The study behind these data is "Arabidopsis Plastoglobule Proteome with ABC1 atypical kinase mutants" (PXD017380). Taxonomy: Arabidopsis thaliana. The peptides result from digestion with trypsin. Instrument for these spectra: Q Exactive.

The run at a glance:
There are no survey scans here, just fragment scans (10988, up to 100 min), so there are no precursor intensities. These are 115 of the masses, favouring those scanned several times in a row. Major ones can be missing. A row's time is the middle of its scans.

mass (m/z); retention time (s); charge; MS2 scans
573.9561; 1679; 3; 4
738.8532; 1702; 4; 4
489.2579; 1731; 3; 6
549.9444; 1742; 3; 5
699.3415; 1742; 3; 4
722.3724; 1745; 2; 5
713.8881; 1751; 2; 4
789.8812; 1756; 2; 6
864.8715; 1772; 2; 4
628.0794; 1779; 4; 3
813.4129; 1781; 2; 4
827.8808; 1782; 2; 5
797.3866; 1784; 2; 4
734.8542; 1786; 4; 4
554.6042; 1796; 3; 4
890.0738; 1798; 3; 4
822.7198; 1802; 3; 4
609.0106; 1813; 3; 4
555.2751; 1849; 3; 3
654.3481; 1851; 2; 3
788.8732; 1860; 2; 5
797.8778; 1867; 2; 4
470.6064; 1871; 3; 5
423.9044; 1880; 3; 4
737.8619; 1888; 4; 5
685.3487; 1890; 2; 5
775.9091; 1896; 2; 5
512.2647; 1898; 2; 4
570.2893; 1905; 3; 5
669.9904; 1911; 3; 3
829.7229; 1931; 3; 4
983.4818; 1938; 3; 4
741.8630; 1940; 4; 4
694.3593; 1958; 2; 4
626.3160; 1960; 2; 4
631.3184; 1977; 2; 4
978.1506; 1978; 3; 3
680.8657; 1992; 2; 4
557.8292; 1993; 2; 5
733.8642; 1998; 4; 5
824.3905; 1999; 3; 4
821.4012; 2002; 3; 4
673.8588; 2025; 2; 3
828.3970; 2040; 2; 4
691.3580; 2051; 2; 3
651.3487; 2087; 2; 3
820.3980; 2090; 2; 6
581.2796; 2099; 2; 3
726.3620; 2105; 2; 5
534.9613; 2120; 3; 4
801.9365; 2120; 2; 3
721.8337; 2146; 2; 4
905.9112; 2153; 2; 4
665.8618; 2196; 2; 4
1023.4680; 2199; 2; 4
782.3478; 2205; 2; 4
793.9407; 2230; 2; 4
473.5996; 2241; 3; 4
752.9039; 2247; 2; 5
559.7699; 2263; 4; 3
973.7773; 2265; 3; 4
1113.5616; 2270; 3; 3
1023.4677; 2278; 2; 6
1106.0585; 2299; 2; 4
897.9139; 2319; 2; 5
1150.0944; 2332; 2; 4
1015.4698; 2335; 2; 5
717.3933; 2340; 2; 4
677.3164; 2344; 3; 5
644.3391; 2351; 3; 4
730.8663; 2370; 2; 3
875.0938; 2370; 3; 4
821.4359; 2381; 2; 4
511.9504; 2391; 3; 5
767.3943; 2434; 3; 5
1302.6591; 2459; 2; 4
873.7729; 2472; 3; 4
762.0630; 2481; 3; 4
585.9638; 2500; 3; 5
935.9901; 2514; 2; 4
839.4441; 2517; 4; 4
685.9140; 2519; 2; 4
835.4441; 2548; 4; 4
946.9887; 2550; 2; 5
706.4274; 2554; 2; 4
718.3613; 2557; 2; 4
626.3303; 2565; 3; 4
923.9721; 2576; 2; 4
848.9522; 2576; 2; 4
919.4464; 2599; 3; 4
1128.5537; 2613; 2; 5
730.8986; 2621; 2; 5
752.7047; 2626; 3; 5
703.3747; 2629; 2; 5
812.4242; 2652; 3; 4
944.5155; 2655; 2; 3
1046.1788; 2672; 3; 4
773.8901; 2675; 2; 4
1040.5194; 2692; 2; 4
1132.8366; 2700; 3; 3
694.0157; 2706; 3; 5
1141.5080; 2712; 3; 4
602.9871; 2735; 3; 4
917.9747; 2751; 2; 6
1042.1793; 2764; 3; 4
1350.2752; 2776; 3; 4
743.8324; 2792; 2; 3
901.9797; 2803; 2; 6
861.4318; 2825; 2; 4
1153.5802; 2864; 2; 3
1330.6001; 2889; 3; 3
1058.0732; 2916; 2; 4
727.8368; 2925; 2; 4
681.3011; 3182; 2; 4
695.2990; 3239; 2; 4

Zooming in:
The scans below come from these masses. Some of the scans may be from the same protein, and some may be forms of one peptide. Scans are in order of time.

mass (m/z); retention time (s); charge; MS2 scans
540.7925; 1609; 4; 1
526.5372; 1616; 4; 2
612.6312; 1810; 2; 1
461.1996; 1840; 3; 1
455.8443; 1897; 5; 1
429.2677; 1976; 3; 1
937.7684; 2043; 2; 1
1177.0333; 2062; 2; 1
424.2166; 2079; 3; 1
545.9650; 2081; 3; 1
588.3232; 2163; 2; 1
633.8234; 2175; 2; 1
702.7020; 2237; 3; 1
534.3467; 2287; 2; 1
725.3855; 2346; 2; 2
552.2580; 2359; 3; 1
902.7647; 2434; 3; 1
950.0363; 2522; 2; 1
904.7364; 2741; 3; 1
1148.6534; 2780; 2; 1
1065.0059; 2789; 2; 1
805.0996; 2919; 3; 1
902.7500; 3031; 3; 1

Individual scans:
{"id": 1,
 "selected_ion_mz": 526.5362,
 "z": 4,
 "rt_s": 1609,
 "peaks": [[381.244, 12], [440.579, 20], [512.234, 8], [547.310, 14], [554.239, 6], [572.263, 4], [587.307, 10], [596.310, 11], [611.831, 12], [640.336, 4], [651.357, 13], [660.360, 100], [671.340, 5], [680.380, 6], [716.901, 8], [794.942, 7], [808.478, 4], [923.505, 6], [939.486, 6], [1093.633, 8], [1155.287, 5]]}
Suggested sequence: EGQSIGVIPEGIDKNGKPHK
ID confidence: probable
Lower-ranked matches: none close
From: Ferredoxin--NADP reductase, leaf isozyme 1, chloroplastic (LFNR1, Q9FKW6)
Fragment annotation: 440.579 -> y12+++ | 512.234 -> PEGID internal | 547.310 -> y10++ | 572.263 -> b6+ | 611.831 -> y11++ | 651.357 -> y12-H2O++ | 660.360 -> y12++ | 671.340 -> b7+ | 680.380 -> y6+ | 716.901 -> y13++ | 794.942 -> y15++ | 808.478 -> y7+ | 923.505 -> y8+ | 1093.633 -> y10+

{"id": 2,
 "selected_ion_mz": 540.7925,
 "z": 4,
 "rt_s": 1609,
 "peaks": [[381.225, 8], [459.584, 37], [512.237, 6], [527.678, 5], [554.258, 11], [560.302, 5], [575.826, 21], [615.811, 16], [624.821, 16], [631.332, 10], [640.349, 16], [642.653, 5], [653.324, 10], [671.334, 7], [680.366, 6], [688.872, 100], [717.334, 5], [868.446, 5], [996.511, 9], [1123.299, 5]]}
Suggested sequence: EGQSIGVIPEGIDKNGK(cam)PHK
ID confidence: outside chance
Lower-ranked matches: EGQSIGVIPEGIDK(cam)NGKPHK [outside chance]
From: Ferredoxin--NADP reductase, leaf isozyme 1, chloroplastic (LFNR1, Q9FKW6), if the peptide is right
Fragment annotation, taking the likeliest candidate: 381.225 -> y3+ | 459.584 -> y12+++ | 512.237 -> PEGID internal | 554.258 -> b6-H2O+ | 575.826 -> y10++ | 631.332 -> y11-H2O++ | 640.349 -> y11++ | 653.324 -> b7-H2O+ | 671.334 -> b7+ | 680.366 -> y12-NH3++ | 688.872 -> y12++

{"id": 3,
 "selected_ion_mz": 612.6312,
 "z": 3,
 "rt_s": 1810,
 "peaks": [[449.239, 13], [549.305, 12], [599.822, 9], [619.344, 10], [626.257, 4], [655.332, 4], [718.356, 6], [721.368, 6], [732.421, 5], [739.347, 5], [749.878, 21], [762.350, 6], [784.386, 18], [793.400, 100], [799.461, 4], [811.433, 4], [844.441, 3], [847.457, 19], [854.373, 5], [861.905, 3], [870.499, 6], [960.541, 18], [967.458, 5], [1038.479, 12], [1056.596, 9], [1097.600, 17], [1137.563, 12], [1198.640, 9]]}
Suggested sequence: SYSGNETHLDLAVASGSK
ID confidence: secure
Lower-ranked matches: none close
From: Uncharacterized methyltransferase At1g78140, chloroplastic (At1g78140, Q8LBV4)
Fragment annotation: 449.239 -> y5+ | 549.305 -> y11++ | 599.822 -> y12++ | 619.344 -> y7+ | 655.332 -> y13-H2O++ | 721.368 -> y14++ | 732.421 -> y8+ | 749.878 -> y15++ | 784.386 -> y16-H2O++ | 793.400 -> y16++ | 847.457 -> y9+ | 960.541 -> y10+ | 1097.600 -> y11+ | 1198.640 -> y12+

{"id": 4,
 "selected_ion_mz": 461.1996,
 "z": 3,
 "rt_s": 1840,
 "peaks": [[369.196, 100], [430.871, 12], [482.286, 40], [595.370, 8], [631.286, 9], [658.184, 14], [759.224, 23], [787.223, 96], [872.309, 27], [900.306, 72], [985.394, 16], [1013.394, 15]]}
Suggested sequence: no reliable match

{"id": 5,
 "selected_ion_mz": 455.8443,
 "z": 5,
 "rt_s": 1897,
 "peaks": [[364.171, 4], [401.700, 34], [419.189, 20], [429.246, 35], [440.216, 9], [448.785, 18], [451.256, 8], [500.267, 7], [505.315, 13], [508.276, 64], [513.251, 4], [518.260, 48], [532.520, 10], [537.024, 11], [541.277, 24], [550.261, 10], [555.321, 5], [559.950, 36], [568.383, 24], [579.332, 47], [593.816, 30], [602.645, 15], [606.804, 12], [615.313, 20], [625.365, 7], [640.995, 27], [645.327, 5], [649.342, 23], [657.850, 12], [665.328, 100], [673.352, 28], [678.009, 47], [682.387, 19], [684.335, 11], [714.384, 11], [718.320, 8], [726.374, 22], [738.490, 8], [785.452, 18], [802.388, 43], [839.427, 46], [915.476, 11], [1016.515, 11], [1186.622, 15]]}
Suggested sequence: LLQDKPEHQGLTLHFVEDR
ID confidence: secure
Lower-ranked matches: none close
From: Ribosomal RNA small subunit methyltransferase G (At2g45990, A0A178W200)
Fragment annotation: 401.700 -> y6++ | 419.189 -> y3+ | 513.251 -> HFVE internal | 518.260 -> y4+ | 559.950 -> y14+++ | 593.816 -> y10++ | 602.645 -> y15+++ | 640.995 -> y16+++ | 649.342 -> y11-NH3++ | 657.850 -> y11++ | 665.328 -> y5+ | 726.374 -> y12++ | 802.388 -> y6+ | 839.427 -> y14++ | 915.476 -> y7+ | 1016.515 -> y8+ | 1186.622 -> y10+

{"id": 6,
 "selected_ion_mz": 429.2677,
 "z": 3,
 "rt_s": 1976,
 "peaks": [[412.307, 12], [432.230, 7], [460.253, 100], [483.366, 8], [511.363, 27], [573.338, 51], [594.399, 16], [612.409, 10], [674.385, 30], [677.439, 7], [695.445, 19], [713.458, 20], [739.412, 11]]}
Suggested sequence: KLLGVTTLDVAR
ID confidence: probable
Lower-ranked matches: none close
From: Malate dehydrogenase 2, peroxisomal (PMDH2, Q9ZP05)
Fragment annotation: 460.253 -> y4+ | 483.366 -> a5+ | 511.363 -> b5+ | 573.338 -> y5+ | 594.399 -> b6-H2O+ | 612.409 -> b6+ | 674.385 -> y6+ | 695.445 -> b7-H2O+ | 713.458 -> b7+

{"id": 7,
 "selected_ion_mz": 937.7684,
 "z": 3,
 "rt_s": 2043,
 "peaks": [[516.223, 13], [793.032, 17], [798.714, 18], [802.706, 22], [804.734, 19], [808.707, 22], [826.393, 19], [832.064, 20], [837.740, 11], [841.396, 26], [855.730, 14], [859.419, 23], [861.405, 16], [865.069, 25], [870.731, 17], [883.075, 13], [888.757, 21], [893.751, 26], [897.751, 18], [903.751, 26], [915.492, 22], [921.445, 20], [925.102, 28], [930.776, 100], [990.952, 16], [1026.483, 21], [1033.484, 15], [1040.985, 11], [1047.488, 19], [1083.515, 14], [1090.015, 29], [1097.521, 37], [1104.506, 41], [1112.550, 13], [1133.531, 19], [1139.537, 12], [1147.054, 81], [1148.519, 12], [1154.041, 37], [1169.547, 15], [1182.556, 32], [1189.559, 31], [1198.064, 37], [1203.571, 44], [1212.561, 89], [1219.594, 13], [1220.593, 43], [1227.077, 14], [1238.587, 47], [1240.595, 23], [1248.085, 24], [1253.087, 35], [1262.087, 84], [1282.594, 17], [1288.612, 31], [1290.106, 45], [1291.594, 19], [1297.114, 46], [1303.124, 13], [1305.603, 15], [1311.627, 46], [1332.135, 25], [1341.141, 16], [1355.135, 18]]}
Suggested sequence: not identified

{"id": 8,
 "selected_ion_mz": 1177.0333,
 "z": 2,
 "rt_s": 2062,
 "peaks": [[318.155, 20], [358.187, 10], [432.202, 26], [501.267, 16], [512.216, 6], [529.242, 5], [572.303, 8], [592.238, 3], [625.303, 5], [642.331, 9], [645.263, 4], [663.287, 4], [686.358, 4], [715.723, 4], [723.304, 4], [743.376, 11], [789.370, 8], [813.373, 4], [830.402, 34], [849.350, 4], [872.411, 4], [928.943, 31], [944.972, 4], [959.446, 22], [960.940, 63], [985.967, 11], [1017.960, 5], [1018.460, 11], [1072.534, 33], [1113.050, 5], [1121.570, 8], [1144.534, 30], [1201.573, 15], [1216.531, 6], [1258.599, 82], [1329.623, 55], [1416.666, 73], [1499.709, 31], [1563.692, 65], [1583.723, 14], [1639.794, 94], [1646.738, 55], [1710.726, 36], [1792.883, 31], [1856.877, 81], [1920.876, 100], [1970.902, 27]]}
Suggested sequence: none found

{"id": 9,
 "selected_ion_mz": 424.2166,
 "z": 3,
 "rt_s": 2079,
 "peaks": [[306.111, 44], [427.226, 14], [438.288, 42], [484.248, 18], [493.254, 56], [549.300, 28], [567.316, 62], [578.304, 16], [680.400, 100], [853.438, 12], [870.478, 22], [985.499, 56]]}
Suggested sequence: DGIDW(kyn)LEYKK
ID confidence: probable
Lower-ranked matches: none close
From: Ferredoxin--NADP reductase, leaf isozyme 1, chloroplastic (LFNR1, Q9FKW6)
Fragment annotation: 306.111 -> DW(kyn) internal | 427.226 -> y6-NH3++ | 484.248 -> y7-H2O++ | 493.254 -> y7++ | 549.300 -> y4-H2O+ | 567.316 -> y4+ | 578.304 -> y9++ | 680.400 -> y5+ | 853.438 -> y6-NH3+ | 870.478 -> y6+ | 985.499 -> y7+

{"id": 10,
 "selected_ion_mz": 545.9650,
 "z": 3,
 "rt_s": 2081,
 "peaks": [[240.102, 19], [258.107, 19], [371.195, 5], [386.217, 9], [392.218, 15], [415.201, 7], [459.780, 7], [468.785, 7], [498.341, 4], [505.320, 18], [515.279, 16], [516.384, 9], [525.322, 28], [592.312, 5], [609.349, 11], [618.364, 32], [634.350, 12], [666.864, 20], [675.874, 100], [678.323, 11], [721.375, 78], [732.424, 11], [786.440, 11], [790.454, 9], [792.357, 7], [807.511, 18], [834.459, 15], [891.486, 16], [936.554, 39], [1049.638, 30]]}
Suggested sequence: DGIDWLEYKKQLK
ID confidence: secure
Lower-ranked matches: none close
From: Ferredoxin--NADP reductase, leaf isozyme 1, chloroplastic (LFNR1, Q9FKW6)
Fragment annotation: 415.201 -> IDW internal | 459.780 -> y7-H2O++ | 468.785 -> y7++ | 498.341 -> y4-H2O+ | 525.322 -> y8++ | 618.364 -> y9++ | 666.864 -> y10-H2O++ | 675.874 -> y10++ | 732.424 -> y11++ | 807.511 -> y6+ | 936.554 -> y7+ | 1049.638 -> y8+

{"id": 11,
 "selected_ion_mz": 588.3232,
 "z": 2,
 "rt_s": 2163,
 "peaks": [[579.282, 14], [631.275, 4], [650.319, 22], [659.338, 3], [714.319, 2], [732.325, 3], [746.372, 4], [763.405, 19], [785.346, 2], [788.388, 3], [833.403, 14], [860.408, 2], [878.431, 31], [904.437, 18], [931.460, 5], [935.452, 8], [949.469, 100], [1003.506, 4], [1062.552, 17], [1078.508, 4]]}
Suggested sequence: LLADLAMETAK
ID confidence: secure
Lower-ranked matches: none close
From: Heme-binding-like protein At3g10130, chloroplastic (At3g10130, Q9SR77)
Fragment annotation: 579.282 -> y5+ | 650.319 -> y6+ | 746.372 -> y7-NH3+ | 763.405 -> y7+ | 878.431 -> y8+ | 931.460 -> y9-H2O+ | 949.469 -> y9+ | 1062.552 -> y10+

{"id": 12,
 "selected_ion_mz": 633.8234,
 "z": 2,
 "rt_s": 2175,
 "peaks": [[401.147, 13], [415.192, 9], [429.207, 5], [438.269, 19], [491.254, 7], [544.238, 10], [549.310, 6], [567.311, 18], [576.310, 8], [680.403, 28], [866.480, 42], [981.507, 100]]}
Against scan 9, this peptide measures about 4.00 Da lighter. Recurring here: that scan's y4+ and y5+. Moved by the same mass, divided by the ion's charge: scan 9's y6+ to 866.480, y7+ to 981.507, y7++ to 491.254, y9++ to 576.310.
Suggested sequence: DGIDWLEYKK
ID confidence: secure
Lower-ranked matches: none close
From: Ferredoxin--NADP reductase, leaf isozyme 1, chloroplastic (LFNR1, Q9FKW6)
Fragment annotation: 438.269 -> y3+ | 491.254 -> y7++ | 544.238 -> DWLE internal | 549.310 -> y4-H2O+ | 567.311 -> y4+ | 576.310 -> y9++ | 680.403 -> y5+ | 866.480 -> y6+ | 981.507 -> y7+

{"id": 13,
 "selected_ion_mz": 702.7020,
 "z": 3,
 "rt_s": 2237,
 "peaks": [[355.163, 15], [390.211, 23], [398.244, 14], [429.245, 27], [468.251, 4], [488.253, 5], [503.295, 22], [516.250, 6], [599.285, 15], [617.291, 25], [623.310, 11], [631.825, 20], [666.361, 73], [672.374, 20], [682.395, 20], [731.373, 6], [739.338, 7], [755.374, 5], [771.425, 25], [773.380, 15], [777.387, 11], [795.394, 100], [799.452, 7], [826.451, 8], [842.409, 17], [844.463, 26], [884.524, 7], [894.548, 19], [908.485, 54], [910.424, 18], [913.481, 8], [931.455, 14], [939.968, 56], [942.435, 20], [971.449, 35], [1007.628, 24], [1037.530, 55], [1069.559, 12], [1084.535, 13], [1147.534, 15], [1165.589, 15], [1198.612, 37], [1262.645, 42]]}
Suggested sequence: VKPPSSFTPQEIEYLTNR
ID confidence: secure
Lower-ranked matches: none close
From: Malate dehydrogenase 2, peroxisomal (PMDH2, Q9ZP05)
Fragment annotation: 355.163 -> PQE internal | 390.211 -> y3+ | 503.295 -> y4+ | 516.250 -> PPSSF internal | 617.291 -> PPSSFT internal | 623.310 -> y10-NH3++ | 631.825 -> y10++ | 666.361 -> y5+ | 777.387 -> y6-H2O+ | 795.394 -> y6+ | 826.451 -> b8-H2O+ | 844.463 -> b8+ | 908.485 -> y7+ | 931.455 -> y16-NH3++ | 939.968 -> y16++ | 1037.530 -> y8+ | 1069.559 -> b10+ | 1165.589 -> y9+ | 1198.612 -> b11+ | 1262.645 -> y10+

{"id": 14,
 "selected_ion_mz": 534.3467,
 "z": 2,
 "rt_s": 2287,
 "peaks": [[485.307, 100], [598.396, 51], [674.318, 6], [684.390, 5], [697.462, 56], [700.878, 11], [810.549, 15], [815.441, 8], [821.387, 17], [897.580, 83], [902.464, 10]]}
Suggested sequence: AVSLVLPQLK
ID confidence: secure
Lower-ranked matches: none close
From: Glyceraldehyde-3-phosphate dehydrogenase GAPB, chloroplastic (GAPB, P25857)
Fragment annotation: 485.307 -> y4+ | 598.396 -> y5+ | 697.462 -> y6+ | 810.549 -> y7+ | 897.580 -> y8+

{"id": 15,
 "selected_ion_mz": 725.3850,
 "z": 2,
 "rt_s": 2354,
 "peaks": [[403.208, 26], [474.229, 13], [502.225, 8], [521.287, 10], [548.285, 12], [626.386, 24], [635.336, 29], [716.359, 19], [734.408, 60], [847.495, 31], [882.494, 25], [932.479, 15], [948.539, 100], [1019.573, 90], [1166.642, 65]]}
Suggested sequence: GPEFATIVNSVTSK
ID confidence: secure
Lower-ranked matches: none close
From: Triosephosphate isomerase, chloroplastic (TIM, Q9SKP6)
Fragment annotation: 502.225 -> b5+ | 521.287 -> y5+ | 635.336 -> y6+ | 716.359 -> b7+ | 734.408 -> y7+ | 847.495 -> y8+ | 948.539 -> y9+ | 1019.573 -> y10+ | 1166.642 -> y11+

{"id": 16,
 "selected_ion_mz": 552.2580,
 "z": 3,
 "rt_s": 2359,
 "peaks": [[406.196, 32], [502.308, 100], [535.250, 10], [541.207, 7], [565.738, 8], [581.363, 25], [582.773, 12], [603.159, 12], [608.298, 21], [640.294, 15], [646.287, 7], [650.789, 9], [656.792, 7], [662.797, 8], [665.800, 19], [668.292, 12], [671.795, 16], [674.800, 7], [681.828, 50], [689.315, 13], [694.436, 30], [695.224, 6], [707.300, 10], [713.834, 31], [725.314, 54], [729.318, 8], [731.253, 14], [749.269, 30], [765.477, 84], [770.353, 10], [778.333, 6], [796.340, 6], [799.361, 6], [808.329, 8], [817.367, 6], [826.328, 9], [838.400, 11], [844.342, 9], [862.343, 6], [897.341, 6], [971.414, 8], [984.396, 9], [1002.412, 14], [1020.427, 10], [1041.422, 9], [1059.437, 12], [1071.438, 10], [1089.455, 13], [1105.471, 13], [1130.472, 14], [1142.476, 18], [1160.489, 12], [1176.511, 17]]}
Suggested sequence: no confident match

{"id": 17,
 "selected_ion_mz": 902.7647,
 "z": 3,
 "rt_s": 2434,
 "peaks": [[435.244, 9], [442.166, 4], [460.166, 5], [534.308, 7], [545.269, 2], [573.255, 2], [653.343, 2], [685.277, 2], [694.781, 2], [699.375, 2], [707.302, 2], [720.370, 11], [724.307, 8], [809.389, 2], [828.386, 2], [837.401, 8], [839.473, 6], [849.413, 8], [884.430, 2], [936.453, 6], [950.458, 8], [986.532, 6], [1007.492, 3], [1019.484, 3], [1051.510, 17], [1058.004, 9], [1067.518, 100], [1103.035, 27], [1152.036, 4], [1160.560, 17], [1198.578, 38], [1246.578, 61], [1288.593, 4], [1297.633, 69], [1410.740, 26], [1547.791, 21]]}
Suggested sequence: ITGDDAP(ox)GETWHIVFTTEGEVPYR
ID confidence: uncertain
Lower-ranked matches: ITGDDAPGETW(ox)HIVFTTEGEVPYR [outside chance]
From: Ferredoxin--NADP reductase, leaf isozyme 1, chloroplastic (LFNR1, Q9FKW6), if the peptide is right
Fragment annotation, taking the likeliest candidate: 435.244 -> y3+ | 534.308 -> y4+ | 573.255 -> b6+ | 720.370 -> y6+ | 724.307 -> P(ox)GETWH internal | 828.386 -> b15++ | 849.413 -> y7+ | 950.458 -> y8+ | 1051.510 -> y9+ | 1067.518 -> y18++ | 1103.035 -> y19++ | 1152.036 -> y20-NH3++ | 1160.560 -> y20++ | 1198.578 -> y10+ | 1246.578 -> y22++ | 1288.593 -> y23-NH3++ | 1297.633 -> y11+ | 1410.740 -> y12+ | 1547.791 -> y13+

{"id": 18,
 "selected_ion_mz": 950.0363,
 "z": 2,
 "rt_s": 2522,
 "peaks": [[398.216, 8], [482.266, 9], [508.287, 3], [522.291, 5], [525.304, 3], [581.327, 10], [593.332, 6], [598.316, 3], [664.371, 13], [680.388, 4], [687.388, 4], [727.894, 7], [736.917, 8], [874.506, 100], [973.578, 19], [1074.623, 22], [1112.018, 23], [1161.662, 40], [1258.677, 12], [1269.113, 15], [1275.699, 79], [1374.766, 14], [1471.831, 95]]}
Suggested sequence: LISNPVNSTVPIAAEVFK
ID confidence: probable
Lower-ranked matches: IISNPVNSTVPIAAEVFK [outside chance]
From: Malate dehydrogenase 2, peroxisomal (PMDH2, Q9ZP05) (or a close relative)
Fragment annotation, taking the likeliest candidate: 482.266 -> PIAAE internal | 522.291 -> y4+ | 525.304 -> b5+ | 581.327 -> y11++ | 593.332 -> y5+ | 664.371 -> y6+ | 727.894 -> y14-NH3++ | 874.506 -> y8+ | 973.578 -> y9+ | 1074.623 -> y10+ | 1161.662 -> y11+ | 1258.677 -> y12-NH3+ | 1275.699 -> y12+ | 1374.766 -> y13+ | 1471.831 -> y14+

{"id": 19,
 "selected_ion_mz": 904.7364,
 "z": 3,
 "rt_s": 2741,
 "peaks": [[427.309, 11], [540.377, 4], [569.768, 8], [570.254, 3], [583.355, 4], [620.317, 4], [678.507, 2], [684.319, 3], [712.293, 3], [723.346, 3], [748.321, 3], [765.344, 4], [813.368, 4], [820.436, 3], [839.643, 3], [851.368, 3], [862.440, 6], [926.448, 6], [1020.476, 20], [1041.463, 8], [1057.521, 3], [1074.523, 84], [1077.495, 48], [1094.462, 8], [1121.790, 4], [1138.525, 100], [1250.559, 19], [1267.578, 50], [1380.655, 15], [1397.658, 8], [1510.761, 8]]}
Suggested sequence: FDSSTNLEEAFM(ox)SVPDLETM(ox)NFR
ID confidence: probable
Lower-ranked matches: none close
From: Heme-binding-like protein At3g10130, chloroplastic (At3g10130, Q9SR77)
Fragment annotation: 569.768 -> y9++ | 620.317 -> y5-CH4SO+ | 684.319 -> y5+ | 748.321 -> b7-NH3+ | 765.344 -> b7+ | 813.368 -> y6+ | 926.448 -> y7+ | 1041.463 -> y8+ | 1074.523 -> y9-CH4SO+ | 1094.462 -> b10+ | 1138.525 -> y9+

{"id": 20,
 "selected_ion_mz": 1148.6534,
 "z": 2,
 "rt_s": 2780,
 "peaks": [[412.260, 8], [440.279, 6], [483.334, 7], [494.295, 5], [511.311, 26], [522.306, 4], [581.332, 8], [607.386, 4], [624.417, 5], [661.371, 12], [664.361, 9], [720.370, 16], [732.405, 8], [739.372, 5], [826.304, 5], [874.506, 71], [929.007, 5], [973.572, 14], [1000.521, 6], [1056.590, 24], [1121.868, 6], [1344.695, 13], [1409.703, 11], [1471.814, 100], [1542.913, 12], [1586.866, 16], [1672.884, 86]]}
Compared with scan 18, this peptide measures about 397.23 Da heavier. The peaks in common include that scan's y6+, y8+, y9+, y11++ and y14+.
Suggested sequence: AIVNLISNPVNSTVPIAAEVFK
ID confidence: favoured
Lower-ranked matches: AIVNIISNPVNSTVPIAAEVFK [outside chance]
From: Malate dehydrogenase 2, peroxisomal (PMDH2, Q9ZP05) (or a close relative)
Fragment annotation, taking the likeliest candidate: 494.295 -> b5-NH3+ | 581.332 -> y11++ | 607.386 -> b6-NH3+ | 624.417 -> b6+ | 664.361 -> y6+ | 874.506 -> y8+ | 973.572 -> y9+ | 1056.590 -> y20++ | 1471.814 -> y14+ | 1672.884 -> y16+

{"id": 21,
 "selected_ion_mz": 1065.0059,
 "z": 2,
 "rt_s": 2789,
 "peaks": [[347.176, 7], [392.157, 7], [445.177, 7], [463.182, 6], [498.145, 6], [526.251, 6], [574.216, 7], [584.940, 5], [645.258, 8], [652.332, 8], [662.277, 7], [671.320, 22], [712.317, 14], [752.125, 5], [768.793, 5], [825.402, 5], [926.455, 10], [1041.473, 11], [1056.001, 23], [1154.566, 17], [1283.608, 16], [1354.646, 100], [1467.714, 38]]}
Suggested sequence: QAFDEAIAELDTLGEESYK
ID confidence: secure
Lower-ranked matches: none close
From: 14-3-3-like protein GF14 chi (GRF1, P42643) (or a close relative)
Fragment annotation: 347.176 -> b3+ | 445.177 -> b4-NH3+ | 463.182 -> AFDE internal | 526.251 -> y4+ | 574.216 -> b5-NH3+ | 645.258 -> b6-NH3+ | 662.277 -> b6+ | 712.317 -> y6+ | 825.402 -> y7+ | 926.455 -> y8+ | 1041.473 -> y9+ | 1056.001 -> precursor-H2O++ | 1154.566 -> y10+ | 1283.608 -> y11+ | 1354.646 -> y12+ | 1467.714 -> y13+

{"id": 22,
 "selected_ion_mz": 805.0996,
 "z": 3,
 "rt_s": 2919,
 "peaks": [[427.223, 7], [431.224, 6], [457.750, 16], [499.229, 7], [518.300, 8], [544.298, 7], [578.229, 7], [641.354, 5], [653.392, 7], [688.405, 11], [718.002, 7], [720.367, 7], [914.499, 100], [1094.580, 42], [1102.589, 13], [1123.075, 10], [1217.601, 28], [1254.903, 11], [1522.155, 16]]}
Suggested sequence: LSEITPLSELLDSTPEAVETLR
ID confidence: probable
Lower-ranked matches: none close
From: protein SLOW GREEN 1, chloroplastic (SG1, Q9LS48)
Fragment annotation: 427.223 -> PLSE internal | 457.750 -> y8++ | 518.300 -> y4+ | 544.298 -> b5+ | 641.354 -> b6+ | 653.392 -> PLSELL internal | 688.405 -> y6+ | 914.499 -> y8+ | 1102.589 -> y10+ | 1217.601 -> y11+

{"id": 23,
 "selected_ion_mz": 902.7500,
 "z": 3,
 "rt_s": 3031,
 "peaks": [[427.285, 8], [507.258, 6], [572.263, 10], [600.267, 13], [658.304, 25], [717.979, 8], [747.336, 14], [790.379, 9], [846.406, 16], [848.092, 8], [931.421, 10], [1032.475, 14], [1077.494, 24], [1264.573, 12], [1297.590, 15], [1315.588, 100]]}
Suggested sequence: (pyro)-QVEPYFVAETIMPGETGFDSYGASK
ID confidence: probable
Lower-ranked matches: none close
From: Heme-binding-like protein At3g10130, chloroplastic (At3g10130, Q9SR77)
Fragment annotation: 507.258 -> y5-H2O+ | 572.263 -> y11-H2O++ | 600.267 -> b5+ | 658.304 -> y13++ | 747.336 -> b6+ | 846.406 -> b7+ | 931.421 -> y9+ | 1032.475 -> y10+ | 1297.590 -> y13-H2O+ | 1315.588 -> y13+

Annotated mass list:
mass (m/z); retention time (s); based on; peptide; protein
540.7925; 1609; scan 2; EGQSIGVIPEGIDKNGK(cam)PHK (only a guess); LFNR1, if the peptide is right
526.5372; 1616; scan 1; EGQSIGVIPEGIDKNGKPHK; LFNR1
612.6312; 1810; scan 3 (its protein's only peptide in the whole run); SYSGNETHLDLAVASGSK; At1g78140 (rests on one peptide)
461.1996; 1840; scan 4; unknown; -
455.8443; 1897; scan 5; LLQDKPEHQGLTLHFVEDR; Ribosomal RNA small subunit methyltransferase G (A0A178W200)
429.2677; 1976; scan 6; KLLGVTTLDVAR; PMDH2
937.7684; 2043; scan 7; unknown; -
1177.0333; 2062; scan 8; unknown; -
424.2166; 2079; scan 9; DGIDW(kyn)LEYKK; LFNR1
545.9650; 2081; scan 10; DGIDWLEYKKQLK; LFNR1
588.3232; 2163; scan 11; LLADLAMETAK; At3g10130
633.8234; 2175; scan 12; DGIDWLEYKK; LFNR1
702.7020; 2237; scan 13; VKPPSSFTPQEIEYLTNR; PMDH2
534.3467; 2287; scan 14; AVSLVLPQLK; GAPB
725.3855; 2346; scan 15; GPEFATIVNSVTSK; TIM
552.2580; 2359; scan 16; unknown; -
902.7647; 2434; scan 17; ITGDDAP(ox)GETWHIVFTTEGEVPYR (uncertain); LFNR1, if the peptide is right
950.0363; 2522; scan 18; LISNPVNSTVPIAAEVFK; PMDH2 (or a close relative)
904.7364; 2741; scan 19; FDSSTNLEEAFM(ox)SVPDLETM(ox)NFR; At3g10130
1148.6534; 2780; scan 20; AIVNLISNPVNSTVPIAAEVFK (I or L uncertain); PMDH2 (or a close relative)
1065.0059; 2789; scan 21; QAFDEAIAELDTLGEESYK; GRF1 (or a close relative)
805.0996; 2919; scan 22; LSEITPLSELLDSTPEAVETLR; SG1
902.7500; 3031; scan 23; (pyro)-QVEPYFVAETIMPGETGFDSYGASK; At3g10130

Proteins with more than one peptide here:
- Scans 1, 9, 10 and 12: 3 peptides of Ferredoxin--NADP reductase, leaf isozyme 1, chloroplastic (LFNR1, Q9FKW6). These scans cover residues 118-137 and 338-350 of its 360 residues. Scans 2 and 17 may belong here too.
- Scans 6, 13, 18 and 20: 4 peptides of Malate dehydrogenase 2, peroxisomal (PMDH2, Q9ZP05). These scans cover residues 153-174, 183-194 and 230-247 of its 354 residues. 2 of the peptides could also come from a close relative.
- Scans 11, 19 and 23: 3 peptides of Heme-binding-like protein At3g10130, chloroplastic (At3g10130, Q9SR77). These scans cover residues 81-91, 98-120 and 132-156 of its 309 residues.